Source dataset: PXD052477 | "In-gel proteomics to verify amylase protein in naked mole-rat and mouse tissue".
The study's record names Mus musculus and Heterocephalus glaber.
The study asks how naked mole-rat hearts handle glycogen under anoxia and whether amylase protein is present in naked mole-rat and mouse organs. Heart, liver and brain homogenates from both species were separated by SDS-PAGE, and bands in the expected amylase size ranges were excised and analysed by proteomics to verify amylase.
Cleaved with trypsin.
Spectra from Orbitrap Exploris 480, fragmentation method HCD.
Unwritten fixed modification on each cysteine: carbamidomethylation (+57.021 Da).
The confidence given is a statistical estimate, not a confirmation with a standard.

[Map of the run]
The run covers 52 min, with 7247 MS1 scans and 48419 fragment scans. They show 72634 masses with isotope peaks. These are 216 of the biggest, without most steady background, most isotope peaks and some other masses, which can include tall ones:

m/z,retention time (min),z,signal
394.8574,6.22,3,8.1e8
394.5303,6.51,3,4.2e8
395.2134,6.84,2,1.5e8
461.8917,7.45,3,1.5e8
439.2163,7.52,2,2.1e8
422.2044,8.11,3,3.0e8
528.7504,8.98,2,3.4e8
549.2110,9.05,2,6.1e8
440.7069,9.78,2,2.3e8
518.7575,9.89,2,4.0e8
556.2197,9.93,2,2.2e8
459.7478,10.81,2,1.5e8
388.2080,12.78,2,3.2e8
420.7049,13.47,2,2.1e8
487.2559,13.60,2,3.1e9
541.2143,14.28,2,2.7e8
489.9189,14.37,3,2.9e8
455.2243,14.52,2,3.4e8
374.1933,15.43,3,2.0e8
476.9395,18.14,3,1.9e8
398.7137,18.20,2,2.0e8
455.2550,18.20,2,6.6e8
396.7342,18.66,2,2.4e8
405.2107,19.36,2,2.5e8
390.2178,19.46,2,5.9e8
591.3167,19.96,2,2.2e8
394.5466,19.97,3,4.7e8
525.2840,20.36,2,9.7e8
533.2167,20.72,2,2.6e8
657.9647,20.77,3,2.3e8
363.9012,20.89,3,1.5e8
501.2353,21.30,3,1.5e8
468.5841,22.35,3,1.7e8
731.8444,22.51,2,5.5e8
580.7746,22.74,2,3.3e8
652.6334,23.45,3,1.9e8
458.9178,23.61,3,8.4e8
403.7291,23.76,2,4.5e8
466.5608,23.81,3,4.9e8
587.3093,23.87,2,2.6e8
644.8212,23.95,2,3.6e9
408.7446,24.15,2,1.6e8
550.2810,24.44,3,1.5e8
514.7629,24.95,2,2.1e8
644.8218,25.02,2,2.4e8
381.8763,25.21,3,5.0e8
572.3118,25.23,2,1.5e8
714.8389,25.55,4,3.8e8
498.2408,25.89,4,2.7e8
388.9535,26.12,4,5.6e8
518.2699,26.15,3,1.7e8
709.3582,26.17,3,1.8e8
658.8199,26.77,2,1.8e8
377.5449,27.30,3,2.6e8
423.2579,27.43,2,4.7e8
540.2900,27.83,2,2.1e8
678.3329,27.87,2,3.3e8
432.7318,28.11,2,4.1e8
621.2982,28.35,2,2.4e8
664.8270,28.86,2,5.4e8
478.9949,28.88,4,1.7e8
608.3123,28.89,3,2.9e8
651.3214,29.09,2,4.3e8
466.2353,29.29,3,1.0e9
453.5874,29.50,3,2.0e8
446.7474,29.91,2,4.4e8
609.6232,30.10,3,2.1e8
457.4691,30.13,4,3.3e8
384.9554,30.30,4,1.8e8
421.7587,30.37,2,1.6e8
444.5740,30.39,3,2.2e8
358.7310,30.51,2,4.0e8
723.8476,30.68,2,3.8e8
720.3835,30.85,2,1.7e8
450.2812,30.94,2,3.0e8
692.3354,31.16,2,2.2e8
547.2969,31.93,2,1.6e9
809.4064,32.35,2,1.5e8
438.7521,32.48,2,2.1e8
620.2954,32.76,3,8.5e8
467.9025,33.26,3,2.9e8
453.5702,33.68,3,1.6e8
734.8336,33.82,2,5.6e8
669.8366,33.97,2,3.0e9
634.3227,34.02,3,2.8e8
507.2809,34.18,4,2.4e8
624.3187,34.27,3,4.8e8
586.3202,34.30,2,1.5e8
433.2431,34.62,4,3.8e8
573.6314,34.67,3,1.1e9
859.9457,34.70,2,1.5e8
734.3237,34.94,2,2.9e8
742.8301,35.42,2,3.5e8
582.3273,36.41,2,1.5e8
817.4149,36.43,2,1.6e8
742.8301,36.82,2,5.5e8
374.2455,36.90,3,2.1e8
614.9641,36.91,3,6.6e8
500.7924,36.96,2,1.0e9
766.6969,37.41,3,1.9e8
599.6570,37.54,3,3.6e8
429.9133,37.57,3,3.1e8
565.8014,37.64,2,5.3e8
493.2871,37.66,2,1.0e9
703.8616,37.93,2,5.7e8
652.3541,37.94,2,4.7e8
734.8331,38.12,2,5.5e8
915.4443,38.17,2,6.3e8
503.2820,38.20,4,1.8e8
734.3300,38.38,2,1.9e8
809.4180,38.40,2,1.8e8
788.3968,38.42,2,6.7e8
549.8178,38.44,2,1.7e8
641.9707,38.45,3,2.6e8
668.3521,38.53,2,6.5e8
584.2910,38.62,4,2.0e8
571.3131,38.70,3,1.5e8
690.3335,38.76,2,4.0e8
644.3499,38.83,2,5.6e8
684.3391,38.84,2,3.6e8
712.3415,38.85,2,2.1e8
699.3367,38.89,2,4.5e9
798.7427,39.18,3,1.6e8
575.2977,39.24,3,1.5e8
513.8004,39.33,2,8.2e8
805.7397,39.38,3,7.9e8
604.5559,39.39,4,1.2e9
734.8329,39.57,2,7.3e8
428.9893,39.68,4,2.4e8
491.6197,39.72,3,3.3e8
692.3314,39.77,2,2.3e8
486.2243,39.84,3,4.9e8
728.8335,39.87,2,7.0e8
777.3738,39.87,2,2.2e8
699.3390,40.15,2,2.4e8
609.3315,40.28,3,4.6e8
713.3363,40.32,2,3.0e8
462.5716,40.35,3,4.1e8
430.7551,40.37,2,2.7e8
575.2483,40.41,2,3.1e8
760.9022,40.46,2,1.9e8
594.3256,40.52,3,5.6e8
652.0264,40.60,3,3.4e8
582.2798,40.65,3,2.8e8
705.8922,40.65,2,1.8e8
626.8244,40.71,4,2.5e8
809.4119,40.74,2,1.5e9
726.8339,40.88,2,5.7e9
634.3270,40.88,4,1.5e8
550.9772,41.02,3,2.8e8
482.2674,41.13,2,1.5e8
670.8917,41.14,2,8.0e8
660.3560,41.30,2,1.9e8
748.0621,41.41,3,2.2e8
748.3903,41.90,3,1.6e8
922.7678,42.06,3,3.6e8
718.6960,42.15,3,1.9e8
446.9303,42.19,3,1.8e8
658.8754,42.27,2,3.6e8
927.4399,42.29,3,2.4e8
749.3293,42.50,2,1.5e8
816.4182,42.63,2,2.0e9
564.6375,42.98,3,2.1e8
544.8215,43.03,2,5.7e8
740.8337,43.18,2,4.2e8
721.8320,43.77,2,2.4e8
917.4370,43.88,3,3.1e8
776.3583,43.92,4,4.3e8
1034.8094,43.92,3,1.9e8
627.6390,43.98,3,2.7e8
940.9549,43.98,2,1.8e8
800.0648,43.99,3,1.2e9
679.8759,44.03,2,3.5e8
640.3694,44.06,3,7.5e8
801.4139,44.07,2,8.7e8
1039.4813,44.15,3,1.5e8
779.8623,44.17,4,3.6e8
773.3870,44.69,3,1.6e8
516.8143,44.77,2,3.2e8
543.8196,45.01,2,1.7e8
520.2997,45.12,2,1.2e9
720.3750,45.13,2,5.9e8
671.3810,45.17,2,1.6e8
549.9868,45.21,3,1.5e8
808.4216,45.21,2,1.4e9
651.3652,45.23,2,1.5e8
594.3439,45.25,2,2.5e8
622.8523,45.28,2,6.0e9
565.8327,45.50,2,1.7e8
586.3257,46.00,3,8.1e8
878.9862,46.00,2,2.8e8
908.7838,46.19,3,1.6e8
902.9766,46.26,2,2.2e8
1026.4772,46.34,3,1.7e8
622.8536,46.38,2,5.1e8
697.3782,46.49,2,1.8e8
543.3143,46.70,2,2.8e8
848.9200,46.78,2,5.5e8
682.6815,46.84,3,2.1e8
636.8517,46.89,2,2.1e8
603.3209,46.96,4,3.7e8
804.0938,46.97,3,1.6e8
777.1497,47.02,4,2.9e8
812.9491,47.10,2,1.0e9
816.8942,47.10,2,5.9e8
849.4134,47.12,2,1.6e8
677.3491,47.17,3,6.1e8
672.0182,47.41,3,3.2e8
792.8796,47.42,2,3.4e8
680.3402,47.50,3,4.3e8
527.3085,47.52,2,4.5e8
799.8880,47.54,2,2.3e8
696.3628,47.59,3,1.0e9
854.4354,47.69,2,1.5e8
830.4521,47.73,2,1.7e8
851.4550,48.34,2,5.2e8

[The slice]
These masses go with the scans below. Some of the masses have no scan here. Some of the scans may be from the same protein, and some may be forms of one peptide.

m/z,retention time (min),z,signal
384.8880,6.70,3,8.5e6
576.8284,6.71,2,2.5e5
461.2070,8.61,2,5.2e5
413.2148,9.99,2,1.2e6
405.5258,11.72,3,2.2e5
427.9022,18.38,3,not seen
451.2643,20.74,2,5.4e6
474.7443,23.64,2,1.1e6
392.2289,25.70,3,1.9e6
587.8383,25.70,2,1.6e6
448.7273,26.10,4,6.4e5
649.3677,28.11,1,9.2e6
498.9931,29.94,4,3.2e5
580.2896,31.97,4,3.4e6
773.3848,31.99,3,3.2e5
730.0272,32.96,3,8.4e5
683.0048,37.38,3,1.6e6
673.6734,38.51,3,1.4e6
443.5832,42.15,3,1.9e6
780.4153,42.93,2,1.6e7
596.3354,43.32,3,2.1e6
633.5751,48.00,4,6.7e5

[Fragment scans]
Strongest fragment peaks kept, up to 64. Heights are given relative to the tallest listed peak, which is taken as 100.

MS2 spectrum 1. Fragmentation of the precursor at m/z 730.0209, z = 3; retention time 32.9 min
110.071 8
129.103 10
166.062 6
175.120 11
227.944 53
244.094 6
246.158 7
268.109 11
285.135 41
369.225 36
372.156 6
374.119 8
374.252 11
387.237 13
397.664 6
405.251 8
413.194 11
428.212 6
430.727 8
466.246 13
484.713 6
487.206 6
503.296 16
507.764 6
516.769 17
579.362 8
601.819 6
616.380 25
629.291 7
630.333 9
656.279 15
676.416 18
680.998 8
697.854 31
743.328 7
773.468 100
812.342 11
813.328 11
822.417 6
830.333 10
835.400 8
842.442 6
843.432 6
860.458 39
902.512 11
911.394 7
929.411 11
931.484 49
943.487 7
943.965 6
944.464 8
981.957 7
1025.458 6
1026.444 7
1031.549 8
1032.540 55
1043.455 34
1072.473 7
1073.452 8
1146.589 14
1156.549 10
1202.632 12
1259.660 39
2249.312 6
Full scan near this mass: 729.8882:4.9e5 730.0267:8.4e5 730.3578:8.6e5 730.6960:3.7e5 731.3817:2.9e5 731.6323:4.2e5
Sequences that fit:
  FHQDQSSVGGLTAEDIEKAR (good)
From: Atypical kinase COQ8A, mitochondrial (Coq8a, Q60936, Mus musculus)
Ion assignments: imm(H) 110.071, y1 175.120, internal-QD 244.094, y2 246.158, b2 285.135, b6++ 372.156, y3 374.252, b3 413.194, y7++ 430.727, y8++ 466.246, b9-H2O++ 484.713, internal-EDIE 487.206, y4 503.296, y9-H2O++ 507.764, y9++ 516.769, y11++ 601.819, y5 616.380, b12++ 629.291, y12++ 630.333, b5 656.279, b7-H2O 812.342, b7-NH3 813.328, y16-NH3++ 822.417, b7 830.333, y7-H2O 842.442, y7-NH3 843.432, y7 860.458, b8-H2O 911.394, b8 929.411, y8 931.484, y18-NH3++ 943.965, y18-NH3++ isotope 944.464, b10-H2O 1025.458, b10-NH3 1026.444, y9 1032.540, b10 1043.455, b11 1156.549, y11 1202.632, y12 1259.660

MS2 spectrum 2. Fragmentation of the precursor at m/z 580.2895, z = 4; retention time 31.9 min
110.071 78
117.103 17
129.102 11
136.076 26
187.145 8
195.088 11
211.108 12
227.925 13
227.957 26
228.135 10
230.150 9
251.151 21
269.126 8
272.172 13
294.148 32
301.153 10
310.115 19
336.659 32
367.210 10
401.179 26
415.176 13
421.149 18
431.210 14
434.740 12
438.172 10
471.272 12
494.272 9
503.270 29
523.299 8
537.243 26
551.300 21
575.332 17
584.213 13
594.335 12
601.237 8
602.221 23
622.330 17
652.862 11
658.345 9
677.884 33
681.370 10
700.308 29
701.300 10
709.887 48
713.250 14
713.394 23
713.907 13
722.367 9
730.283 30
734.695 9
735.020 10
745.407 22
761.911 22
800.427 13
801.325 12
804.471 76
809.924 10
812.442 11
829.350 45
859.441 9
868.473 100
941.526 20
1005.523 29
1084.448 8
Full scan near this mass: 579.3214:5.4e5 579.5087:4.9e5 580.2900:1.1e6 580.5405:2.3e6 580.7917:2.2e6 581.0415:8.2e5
Sequences that fit:
  VQGHDYEAGGSVIHPLNLHM[+15.9949]K (firm)
From: Prenylcysteine oxidase 1 (Pcyox1, Q9CQF9, Mus musculus)
Ion assignments: imm(H) 110.071, y1-H2O 129.102, imm(Y) 136.076, internal-GH 195.088, b2-NH3 211.108, b2 228.135, y2-CH4SO 230.150, internal-IH 251.151, b5++ 269.126, y2 294.148, internal-GGSV 301.153, internal-GHD 310.115, y3-CH4SO 367.210, b7++ 415.176, y3 431.210, y7++ 434.740, internal-QGHD 438.172, y8-CH4SO++ 471.272, y8++ 503.270, b5 537.243, y9-NH3++ 551.300, internal-PLNLH 575.332, y5-CH4SO 594.335, y11++ 652.862, y5 658.345, y13-CH4SO++ 677.884, y12++ 681.370, b6 700.308, y13++ 709.887, internal-PLNLHM[+15.9949] 722.367, y14++ 745.407, y7-CH4SO 804.471, y15++ 809.924, b7 829.350, y7 868.473, y8 1005.523, b11-NH3 1084.448

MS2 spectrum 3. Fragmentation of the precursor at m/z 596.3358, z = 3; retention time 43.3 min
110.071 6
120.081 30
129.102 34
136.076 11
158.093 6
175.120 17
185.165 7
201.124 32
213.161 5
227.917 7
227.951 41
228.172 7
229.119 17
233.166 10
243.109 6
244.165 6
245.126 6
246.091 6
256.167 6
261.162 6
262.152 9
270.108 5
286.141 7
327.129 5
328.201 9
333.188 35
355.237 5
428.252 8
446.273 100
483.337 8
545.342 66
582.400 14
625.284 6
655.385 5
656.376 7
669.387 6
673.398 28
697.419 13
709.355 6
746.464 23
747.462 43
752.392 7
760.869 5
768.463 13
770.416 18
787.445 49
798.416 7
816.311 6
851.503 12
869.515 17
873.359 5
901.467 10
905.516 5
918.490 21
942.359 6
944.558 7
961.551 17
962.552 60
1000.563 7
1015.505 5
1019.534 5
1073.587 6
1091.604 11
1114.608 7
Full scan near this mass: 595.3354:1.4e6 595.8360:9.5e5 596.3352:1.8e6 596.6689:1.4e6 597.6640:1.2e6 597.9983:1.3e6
Sequences that fit:
  VKLAAVDATMNQVLASR (firm)
From: a variant or close relative of Protein disulfide-isomerase A6 (Pdia6, Q922R8, Mus musculus)
Ion assignments: y1-NH3 158.093, y1 175.120, internal-VL-CO 185.165, internal-VL 213.161, b2 228.172, b5-H2O++ 233.166, internal-NQ 243.109, y2-NH3 245.126, internal-MN 246.091, internal-LAA 256.167, y2 262.152, internal-AVD 286.141, y6-H2O++ 328.201, y3 333.188, internal-LAAV 355.237, y4 446.273, b5 483.337, y5 545.342, b6 582.400, y6-H2O 655.385, y6-NH3 656.376, y6 673.398, b7 697.419, b8 768.463, y7-NH3 770.416, y7 787.445, b16-NH3++ 798.416, b9-H2O 851.503, b9 869.515, y8-NH3 901.467, y8 918.490, b10 1000.563, y9 1019.534, b11 1114.608

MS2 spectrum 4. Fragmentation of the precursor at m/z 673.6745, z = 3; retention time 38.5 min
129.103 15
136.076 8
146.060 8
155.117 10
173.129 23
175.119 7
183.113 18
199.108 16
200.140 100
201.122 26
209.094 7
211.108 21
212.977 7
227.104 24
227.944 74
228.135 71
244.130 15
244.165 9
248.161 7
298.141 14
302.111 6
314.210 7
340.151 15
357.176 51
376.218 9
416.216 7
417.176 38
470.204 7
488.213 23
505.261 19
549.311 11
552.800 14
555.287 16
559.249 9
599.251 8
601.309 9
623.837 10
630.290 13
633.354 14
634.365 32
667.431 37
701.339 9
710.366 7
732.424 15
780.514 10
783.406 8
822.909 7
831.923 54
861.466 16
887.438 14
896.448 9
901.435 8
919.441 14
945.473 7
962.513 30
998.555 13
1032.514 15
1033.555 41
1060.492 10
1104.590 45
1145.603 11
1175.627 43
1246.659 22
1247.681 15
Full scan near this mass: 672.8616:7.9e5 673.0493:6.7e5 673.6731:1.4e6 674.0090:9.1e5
Sequences that fit:
  NLEPEW[+3.9949]AAAATEVKEQTK (good)
From: Protein disulfide-isomerase A6 (Pdia6, Q922R8, Mus musculus)
Ion assignments: y1-H2O 129.103, internal-EP-CO 199.108, a2 200.140, internal-EP-H2O 209.094, b2-NH3 211.108, internal-EP 227.104, b2 228.135, y4-H2O++ 244.130, y2 248.161, b3-NH3 340.151, b3 357.176, y3 376.218, internal-PEW[+3.9949] 417.176, internal-PEW[+3.9949]A 488.213, y4 505.261, y10++ 552.800, internal-PEW[+3.9949]AA 559.249, y12++ 623.837, internal-PEW[+3.9949]AAA 630.290, y5 633.354, y13-NH3++ 710.366, y6 732.424, y14++ 783.406, y15-H2O++ 822.909, y15++ 831.923, y7 861.466, y16-H2O++ 887.438, y16++ 896.448, y8 962.513, y9 1033.555, y10 1104.590, y11 1175.627, y12 1246.659

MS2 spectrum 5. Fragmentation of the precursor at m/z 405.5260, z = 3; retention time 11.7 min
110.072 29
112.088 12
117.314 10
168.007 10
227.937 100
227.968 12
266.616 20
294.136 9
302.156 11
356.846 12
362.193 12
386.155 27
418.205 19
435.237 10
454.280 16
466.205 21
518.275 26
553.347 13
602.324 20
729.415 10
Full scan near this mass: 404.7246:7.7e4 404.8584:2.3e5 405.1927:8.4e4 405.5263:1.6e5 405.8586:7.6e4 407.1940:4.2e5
Sequences that fit:
  HQAEM[+15.9949]ALNER (tentative)
From: SH2/SH3 adapter protein Nck1 (Nck1, Q99M51, Mus musculus), if the peptide is right
Ion assignments: imm(H) 110.072, imm(R-NH3) 112.088, y3 418.205, b4 466.205, y5 602.324

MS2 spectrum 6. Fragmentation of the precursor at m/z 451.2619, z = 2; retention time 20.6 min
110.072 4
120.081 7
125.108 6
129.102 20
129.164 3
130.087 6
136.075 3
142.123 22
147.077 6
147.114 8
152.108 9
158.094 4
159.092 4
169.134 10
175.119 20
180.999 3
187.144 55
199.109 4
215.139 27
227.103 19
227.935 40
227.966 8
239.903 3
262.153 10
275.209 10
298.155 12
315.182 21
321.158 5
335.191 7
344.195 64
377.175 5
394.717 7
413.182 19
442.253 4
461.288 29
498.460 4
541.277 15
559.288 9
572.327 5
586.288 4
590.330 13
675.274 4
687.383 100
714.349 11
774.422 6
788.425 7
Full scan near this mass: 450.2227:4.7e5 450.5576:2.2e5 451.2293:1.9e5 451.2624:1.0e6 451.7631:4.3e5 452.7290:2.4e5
Sequences that fit:
  LTPEWKK (good)
From: Protein disulfide-isomerase A6 (Pdia6, Q922R8, Mus musculus)
Ion assignments: y1-H2O 129.102, y1-NH3 130.087, y1 147.114, imm(W) 159.092, a2 187.144, internal-TP 199.109, b2 215.139, internal-PE 227.103, y2 275.209, internal-WK 315.182, y5-H2O++ 335.191, y5++ 344.195, y6++ 394.717, internal-PEW 413.182, parent-H2O++ 442.253, y3 461.288, internal-PEWK 541.277, y4 590.330, y5 687.383, y6 788.425

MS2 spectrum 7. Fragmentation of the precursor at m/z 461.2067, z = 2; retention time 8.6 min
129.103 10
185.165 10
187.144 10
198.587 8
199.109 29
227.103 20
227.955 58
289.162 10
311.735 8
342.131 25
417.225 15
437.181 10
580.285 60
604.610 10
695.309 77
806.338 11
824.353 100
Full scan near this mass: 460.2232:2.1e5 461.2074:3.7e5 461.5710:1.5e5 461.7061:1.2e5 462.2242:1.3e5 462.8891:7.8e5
Sequences that fit:
  PEDYQGGR (firm)
From: Protein disulfide-isomerase A6 (Pdia6, Q922R8, Mus musculus)
Ion assignments: a2 199.109, b2 227.103, y3 289.162, b3 342.131, y4 417.225, y5 580.285, y6 695.309, y7-H2O 806.338, y7 824.353

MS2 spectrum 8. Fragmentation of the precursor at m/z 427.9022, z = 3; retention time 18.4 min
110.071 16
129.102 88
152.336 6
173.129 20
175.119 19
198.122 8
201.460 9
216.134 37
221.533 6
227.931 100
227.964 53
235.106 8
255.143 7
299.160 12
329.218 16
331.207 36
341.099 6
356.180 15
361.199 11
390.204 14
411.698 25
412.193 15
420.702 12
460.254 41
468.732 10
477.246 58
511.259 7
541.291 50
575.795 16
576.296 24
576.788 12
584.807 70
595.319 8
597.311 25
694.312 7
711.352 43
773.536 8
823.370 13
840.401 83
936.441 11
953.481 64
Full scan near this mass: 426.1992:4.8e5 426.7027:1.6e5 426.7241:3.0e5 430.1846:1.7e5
Sequences that fit:
  ISKIENHEGVR (firm)
From: Pyruvate kinase PKM (Pkm, P52480, Mus musculus)
Ion assignments: imm(H) 110.071, a2 173.129, y1 175.119, internal-SK-H2O 198.122, internal-SK 216.134, y5++ 299.160, b3 329.218, y3 331.207, y6++ 356.180, y9+++ 361.199, y10+++ 390.204, y7-H2O++ 411.698, y7-NH3++ 412.193, y7++ 420.702, y4 460.254, y8-NH3++ 468.732, y8++ 477.246, y9++ 541.291, y10-NH3++ 576.296, y10++ 584.807, y5 597.311, y6 711.352, y7-NH3 823.370, y7 840.401, y8 953.481

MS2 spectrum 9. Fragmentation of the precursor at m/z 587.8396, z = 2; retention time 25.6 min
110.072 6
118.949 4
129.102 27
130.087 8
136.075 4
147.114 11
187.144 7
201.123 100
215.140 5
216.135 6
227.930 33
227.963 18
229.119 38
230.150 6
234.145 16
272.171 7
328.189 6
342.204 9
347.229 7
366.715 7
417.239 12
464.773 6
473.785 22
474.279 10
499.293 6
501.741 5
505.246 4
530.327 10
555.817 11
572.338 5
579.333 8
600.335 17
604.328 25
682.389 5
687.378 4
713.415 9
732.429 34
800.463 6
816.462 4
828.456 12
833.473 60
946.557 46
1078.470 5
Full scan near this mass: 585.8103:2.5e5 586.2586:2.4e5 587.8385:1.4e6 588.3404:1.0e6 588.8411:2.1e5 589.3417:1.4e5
Sequences that fit:
  DILTKEQISK (firm)
From: Prenylcysteine oxidase 1 (Pcyox1, Q9CQF9, Mus musculus)
Ion assignments: y1-H2O 129.102, y1-NH3 130.087, y1 147.114, internal-LT-CO 187.144, a2 201.123, internal-LT 215.140, y2-H2O 216.135, b2 229.119, internal-TK 230.150, y2 234.145, b3 342.204, y3 347.229, y6++ 366.715, y7++ 417.239, y8-H2O++ 464.773, y8++ 473.785, y9++ 530.327, parent-NH3++ 579.333, y5 604.328, b6-H2O 682.389, y6 732.429, y7-NH3 816.462, b7 828.456, y7 833.473, y8 946.557

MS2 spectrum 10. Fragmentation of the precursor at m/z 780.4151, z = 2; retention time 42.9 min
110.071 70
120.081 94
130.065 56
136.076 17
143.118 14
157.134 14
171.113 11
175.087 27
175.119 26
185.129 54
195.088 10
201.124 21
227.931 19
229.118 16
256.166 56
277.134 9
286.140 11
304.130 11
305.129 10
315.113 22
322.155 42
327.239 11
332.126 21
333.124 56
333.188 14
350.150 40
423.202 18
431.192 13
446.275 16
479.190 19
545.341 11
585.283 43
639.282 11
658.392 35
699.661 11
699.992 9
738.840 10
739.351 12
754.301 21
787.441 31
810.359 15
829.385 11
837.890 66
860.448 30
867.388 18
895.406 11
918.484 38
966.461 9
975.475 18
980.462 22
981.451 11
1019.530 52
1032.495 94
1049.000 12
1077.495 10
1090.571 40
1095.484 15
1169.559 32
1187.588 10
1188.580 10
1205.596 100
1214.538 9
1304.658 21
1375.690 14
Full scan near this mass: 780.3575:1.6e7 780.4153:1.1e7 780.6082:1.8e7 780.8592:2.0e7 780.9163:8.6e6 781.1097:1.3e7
Compared with scan 3, the neutral mass is about 227.17 Da lighter. The peaks in common include scan 3's y1, y3, y4, y5, y7, y8 and y9. Shifted by that mass: that scan's b5 to 256.166 (b3 here).
Sequences that fit:
  LAAVDATMNQVLASR (firm)
From: a variant or close relative of Protein disulfide-isomerase A6 (Pdia6, Q922R8, Mus musculus)
Ion assignments: a2 157.134, y1 175.119, b2 185.129, b3 256.166, internal-AVD 286.140, internal-ATM 304.130, y3 333.188, y4 446.275, y5 545.341, y7 787.441, y8 918.484, y9 1019.530, y10 1090.571, y11-H2O 1187.588, y11-NH3 1188.580, y11 1205.596, y12 1304.658, y13 1375.690

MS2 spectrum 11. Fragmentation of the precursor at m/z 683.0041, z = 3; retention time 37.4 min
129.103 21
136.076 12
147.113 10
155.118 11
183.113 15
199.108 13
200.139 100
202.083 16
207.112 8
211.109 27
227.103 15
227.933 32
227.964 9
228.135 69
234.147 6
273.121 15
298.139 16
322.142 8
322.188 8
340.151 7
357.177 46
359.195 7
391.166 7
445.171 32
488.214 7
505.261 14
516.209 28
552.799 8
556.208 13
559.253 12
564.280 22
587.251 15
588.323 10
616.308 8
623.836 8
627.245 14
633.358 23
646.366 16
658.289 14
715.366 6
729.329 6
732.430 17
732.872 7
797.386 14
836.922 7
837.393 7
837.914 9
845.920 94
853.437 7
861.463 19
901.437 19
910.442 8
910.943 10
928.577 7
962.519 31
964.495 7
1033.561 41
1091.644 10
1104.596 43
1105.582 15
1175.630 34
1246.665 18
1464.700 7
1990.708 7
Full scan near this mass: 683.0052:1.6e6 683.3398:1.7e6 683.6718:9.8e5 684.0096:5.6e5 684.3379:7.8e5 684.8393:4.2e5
Against scan 4, this peptide measures about 27.99 Da heavier. The peaks in common include scan 4's y7, y8, y9, y10, y10++, y11, y12 and y12++. Moved by the same mass, divided by the ion's charge: that scan's y14++ to 797.386, y15++ to 845.920, y16++ to 910.442.
Sequences that fit:
  NLEPEW[+31.9898]AAAATEVKEQTK (good)
From: Protein disulfide-isomerase A6 (Pdia6, Q922R8, Mus musculus)
Ion assignments: y1-H2O 129.103, y1 147.113, internal-EP-CO 199.108, a2 200.139, b2-NH3 211.109, internal-EP 227.103, b2 228.135, b3-NH3 340.151, b3 357.177, y3-NH3 359.195, internal-PEW[+31.9898] 445.171, y4 505.261, internal-PEW[+31.9898]A 516.209, y10++ 552.799, y15+++ 564.280, internal-PEW[+31.9898]AA 587.251, y11++ 588.323, y12++ 623.836, y5 633.358, internal-PEW[+31.9898]AAA 658.289, y6 732.430, y13++ 732.872, y14++ 797.386, y15-H2O++ 836.922, y15++ 845.920, y7 861.463, y16-H2O++ 901.437, y16++ 910.442, y16++ isotope 910.943, y8 962.519, y9 1033.561, y10 1104.596, y11 1175.630, y12 1246.665

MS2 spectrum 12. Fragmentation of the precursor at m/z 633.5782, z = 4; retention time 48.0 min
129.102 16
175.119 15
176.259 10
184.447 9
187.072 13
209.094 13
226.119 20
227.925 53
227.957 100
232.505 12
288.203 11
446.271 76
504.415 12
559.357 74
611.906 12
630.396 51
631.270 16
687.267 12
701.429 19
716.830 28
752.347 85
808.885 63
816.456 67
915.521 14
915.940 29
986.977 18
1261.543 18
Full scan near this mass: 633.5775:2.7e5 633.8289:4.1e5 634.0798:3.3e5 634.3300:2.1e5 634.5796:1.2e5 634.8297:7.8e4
Sequences that fit:
  NKPEDYQGGRTGEAIVDAALSALR (good)
From: Protein disulfide-isomerase A6 (Pdia6, Q922R8, Mus musculus)
Ion assignments: y1 175.119, internal-GE 187.072, b2-NH3 226.119, y2 288.203, y4 446.271, y5 559.357, y6 630.396, y7 701.429, b13++ 716.830, b14++ 752.347, b15++ 808.885, y8 816.456, y9 915.521, b17++ 915.940, b19++ 986.977

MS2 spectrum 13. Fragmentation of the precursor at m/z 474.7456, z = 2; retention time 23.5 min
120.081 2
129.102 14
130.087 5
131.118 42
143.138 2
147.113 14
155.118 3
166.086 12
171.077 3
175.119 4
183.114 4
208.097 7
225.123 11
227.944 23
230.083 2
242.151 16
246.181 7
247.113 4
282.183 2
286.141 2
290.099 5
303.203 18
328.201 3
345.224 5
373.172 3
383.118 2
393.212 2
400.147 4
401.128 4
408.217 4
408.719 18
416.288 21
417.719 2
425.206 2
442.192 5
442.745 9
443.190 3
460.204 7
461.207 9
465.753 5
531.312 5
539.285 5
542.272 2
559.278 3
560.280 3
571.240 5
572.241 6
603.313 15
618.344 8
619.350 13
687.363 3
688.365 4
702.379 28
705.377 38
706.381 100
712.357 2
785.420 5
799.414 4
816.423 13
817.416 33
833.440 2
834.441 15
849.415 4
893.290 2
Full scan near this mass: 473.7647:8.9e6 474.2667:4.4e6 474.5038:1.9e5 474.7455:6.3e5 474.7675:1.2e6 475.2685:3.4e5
Sequences that fit:
  VM[+15.9949]VEEGLR (good)
From: Phosphatidylserine lipase ABHD16A (Abhd16a, Q9Z1Q2, Mus musculus)
Ion assignments: y1 175.119, b2-CH4SO 183.114, b2 247.113, b3-CH4SO 282.183, y3-NH3 328.201, y3 345.224, y7-CH4SO++ 393.212, y7++ 425.206, parent-CH4SO++ 442.745, y5 603.313, y6 702.379, y7-CH4SO 785.420, y7 849.415
Probably mixed in: LQSSDLGVK, 2+, precursor 473.76. Ions: y1 147.113, b2 242.151, y2 246.181, y3 303.203, y4 416.288, y5 531.312, y6 618.344, y7 705.377, y8 833.440

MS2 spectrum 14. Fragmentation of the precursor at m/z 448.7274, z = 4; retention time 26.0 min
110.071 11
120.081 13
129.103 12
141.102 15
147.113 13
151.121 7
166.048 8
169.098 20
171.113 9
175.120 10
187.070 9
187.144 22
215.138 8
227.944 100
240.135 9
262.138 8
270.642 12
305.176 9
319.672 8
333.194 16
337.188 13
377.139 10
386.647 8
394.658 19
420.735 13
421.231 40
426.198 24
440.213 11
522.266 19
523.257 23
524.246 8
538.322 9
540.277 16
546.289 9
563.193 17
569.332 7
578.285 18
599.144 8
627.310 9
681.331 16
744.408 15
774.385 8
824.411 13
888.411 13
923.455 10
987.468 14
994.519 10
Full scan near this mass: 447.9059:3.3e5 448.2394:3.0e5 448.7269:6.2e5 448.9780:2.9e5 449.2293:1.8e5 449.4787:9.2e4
Sequences that fit:
  QKEGPPPAVDGM[+15.9949]HVWK (good)
From: Prenylcysteine oxidase 1 (Pcyox1, Q9CQF9, Mus musculus)
Ion assignments: imm(H) 110.071, b2-H2O++ 120.081, y1-H2O 129.103, y1 147.113, b2-NH3 240.135, b5++ 270.642, y2 333.194, b4-NH3 426.198, internal-PAVDG 440.213, b5-H2O 522.266, b5-NH3 523.257, b5 540.277, y10-CH4SO++ 546.289, y10++ 578.285, y7-CH4SO 824.411, y7 888.411, y8 987.468

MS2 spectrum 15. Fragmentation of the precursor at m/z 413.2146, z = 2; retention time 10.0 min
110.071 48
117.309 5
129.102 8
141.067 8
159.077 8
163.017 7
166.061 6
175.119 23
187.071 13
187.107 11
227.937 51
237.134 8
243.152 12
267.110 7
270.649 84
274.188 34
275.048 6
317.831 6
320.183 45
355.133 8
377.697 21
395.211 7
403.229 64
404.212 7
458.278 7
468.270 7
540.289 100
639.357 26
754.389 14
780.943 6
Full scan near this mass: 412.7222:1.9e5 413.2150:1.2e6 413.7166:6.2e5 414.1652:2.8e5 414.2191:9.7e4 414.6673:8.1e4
Sequences that fit:
  ADVHEVR (firm)
From: Pyruvate kinase PKM (Pkm, P52480, Mus musculus)
Ion assignments: imm(H) 110.071, a2 159.077, y1 175.119, b2 187.071, internal-VH 237.134, internal-HE 267.110, y4++ 270.649, y2 274.188, y5++ 320.183, y6++ 377.697, y3 403.229, parent-H2O++ 404.212, y4 540.289, y5 639.357, y6 754.389

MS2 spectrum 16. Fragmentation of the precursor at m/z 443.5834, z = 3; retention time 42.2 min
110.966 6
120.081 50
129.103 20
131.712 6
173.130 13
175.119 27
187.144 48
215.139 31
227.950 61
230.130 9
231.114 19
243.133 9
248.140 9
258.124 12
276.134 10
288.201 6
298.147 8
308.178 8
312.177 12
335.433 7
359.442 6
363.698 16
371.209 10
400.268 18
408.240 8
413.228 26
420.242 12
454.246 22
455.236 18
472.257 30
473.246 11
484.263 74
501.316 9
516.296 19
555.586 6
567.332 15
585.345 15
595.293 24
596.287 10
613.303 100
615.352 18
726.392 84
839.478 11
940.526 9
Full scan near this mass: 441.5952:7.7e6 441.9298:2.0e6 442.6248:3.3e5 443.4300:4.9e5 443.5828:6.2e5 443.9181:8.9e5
Sequences that fit:
  QFITILEATHR (firm)
From: Phosphatidylserine lipase ABHD16A (Abhd16a, Q9Z1Q2, Mus musculus)
Ion assignments: imm(F) 120.081, y1 175.119, internal-IT-CO 187.144, internal-IT 215.139, internal-LE 243.133, a2 248.140, b2-H2O 258.124, b2 276.134, y5-H2O++ 298.147, y2 312.177, y6++ 363.698, b3-H2O 371.209, y3 413.228, y7++ 420.242, b4-H2O 472.257, b4-NH3 473.246, y4 484.263, b5-H2O 585.345, y5-H2O 595.293, y5-NH3 596.287, y5 613.303, y6 726.392, y7 839.478, y8 940.526

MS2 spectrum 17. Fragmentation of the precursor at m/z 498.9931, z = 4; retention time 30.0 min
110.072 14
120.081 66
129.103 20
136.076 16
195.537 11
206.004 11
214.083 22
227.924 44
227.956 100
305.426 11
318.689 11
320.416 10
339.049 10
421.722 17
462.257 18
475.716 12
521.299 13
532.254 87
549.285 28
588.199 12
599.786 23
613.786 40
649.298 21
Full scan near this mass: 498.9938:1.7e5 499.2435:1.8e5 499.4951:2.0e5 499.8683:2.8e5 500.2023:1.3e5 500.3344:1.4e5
Sequences that fit:
  IYRYQSHDYAFSSVEK (good)
From: Prenylcysteine oxidase 1 (Pcyox1, Q9CQF9, Mus musculus)
Ion assignments: imm(H) 110.072, imm(F) 120.081, y1-H2O 129.103, imm(Y) 136.076, y4 462.257, b8++ 532.254, y5 549.285, b9++ 613.786, b10++ 649.298

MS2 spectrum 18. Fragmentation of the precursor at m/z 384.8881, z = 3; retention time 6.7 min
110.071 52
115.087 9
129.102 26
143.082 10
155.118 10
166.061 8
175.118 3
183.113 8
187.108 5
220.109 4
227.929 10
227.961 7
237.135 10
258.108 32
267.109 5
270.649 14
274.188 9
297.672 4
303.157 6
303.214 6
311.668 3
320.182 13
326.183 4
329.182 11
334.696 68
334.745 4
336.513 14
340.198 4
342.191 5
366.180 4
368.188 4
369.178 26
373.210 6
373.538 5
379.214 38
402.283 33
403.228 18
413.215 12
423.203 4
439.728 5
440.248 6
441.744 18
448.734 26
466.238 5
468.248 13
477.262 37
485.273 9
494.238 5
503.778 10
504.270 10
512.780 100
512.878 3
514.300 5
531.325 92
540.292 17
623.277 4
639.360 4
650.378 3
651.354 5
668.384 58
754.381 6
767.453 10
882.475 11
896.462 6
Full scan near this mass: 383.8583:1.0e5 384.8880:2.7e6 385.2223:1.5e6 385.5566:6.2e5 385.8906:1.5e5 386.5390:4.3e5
Sequences that fit:
  KAADVHEVRK (firm)
From: Pyruvate kinase PKM (Pkm, P52480, Mus musculus)
Ion assignments: imm(H) 110.071, internal-AA-CO 115.087, y1-H2O 129.102, internal-AA 143.082, b2-NH3 183.113, internal-VH 237.135, internal-AAD 258.108, internal-HE 267.109, b6-NH3++ 303.157, y2 303.214, b6++ 311.668, y5-NH3++ 326.183, y5++ 334.696, y9+++ 342.191, internal-VHE 366.180, b4-NH3 369.178, parent-NH3+++ 379.214, y3 402.283, y7++ 441.744, b5-NH3 468.248, y8++ 477.262, b5 485.273, b9++ 503.778, y9-NH3++ 504.270, y9++ 512.780, y4-NH3 514.300, y4 531.325, y5-H2O 650.378, y5-NH3 651.354, y5 668.384, y6 767.453, y7 882.475

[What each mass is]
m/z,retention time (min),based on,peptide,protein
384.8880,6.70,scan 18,KAADVHEVRK,Pkm
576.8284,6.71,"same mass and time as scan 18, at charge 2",KAADVHEVRK,Pkm
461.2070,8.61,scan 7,PEDYQGGR,Pdia6
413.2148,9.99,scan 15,ADVHEVR,Pkm
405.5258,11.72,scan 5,HQAEM[+15.9949]ALNER (uncertain),"Nck1, if the peptide is right"
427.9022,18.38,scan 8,ISKIENHEGVR,Pkm
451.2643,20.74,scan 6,LTPEWKK,Pdia6
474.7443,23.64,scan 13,VM[+15.9949]VEEGLR,Abhd16a
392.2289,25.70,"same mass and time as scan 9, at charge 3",DILTKEQISK,Pcyox1
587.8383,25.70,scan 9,DILTKEQISK,Pcyox1
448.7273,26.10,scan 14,QKEGPPPAVDGM[+15.9949]HVWK,Pcyox1
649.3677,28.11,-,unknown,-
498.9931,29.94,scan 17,IYRYQSHDYAFSSVEK,Pcyox1
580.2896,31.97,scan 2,VQGHDYEAGGSVIHPLNLHM[+15.9949]K,Pcyox1
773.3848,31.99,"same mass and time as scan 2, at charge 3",VQGHDYEAGGSVIHPLNLHM[+15.9949]K,Pcyox1
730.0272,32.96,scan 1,FHQDQSSVGGLTAEDIEKAR,Coq8a
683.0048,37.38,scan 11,NLEPEW[+31.9898]AAAATEVKEQTK,Pdia6
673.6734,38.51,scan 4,NLEPEW[+3.9949]AAAATEVKEQTK,Pdia6
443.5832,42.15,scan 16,QFITILEATHR,Abhd16a
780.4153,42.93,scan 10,LAAVDATMNQVLASR,a variant or close relative of Pdia6
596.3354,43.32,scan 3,VKLAAVDATMNQVLASR,a variant or close relative of Pdia6
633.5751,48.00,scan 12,NKPEDYQGGRTGEAIVDAALSALR,Pdia6

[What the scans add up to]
- Scans 2, 9, 14 and 17: 4 peptides of Prenylcysteine oxidase 1 (Pcyox1, Q9CQF9, Mus musculus). These scans cover residues 80-100, 166-181, 391-406 and 411-420 of its 505 residues.
- Scans 3, 4, 6, 7, 10, 11 and 12: 6 peptides of Protein disulfide-isomerase A6 (Pdia6, Q922R8, Mus musculus) or of its close relatives.
- Scans 8, 15 and 18: 3 peptides of Pyruvate kinase PKM (Pkm, P52480, Mus musculus). These scans cover residues 247-256 and 268-278 of its 531 residues.
- Scans 13 and 16: 2 peptides of Phosphatidylserine lipase ABHD16A (Abhd16a, Q9Z1Q2, Mus musculus). These scans cover residues 126-136 and 461-468 of its 558 residues.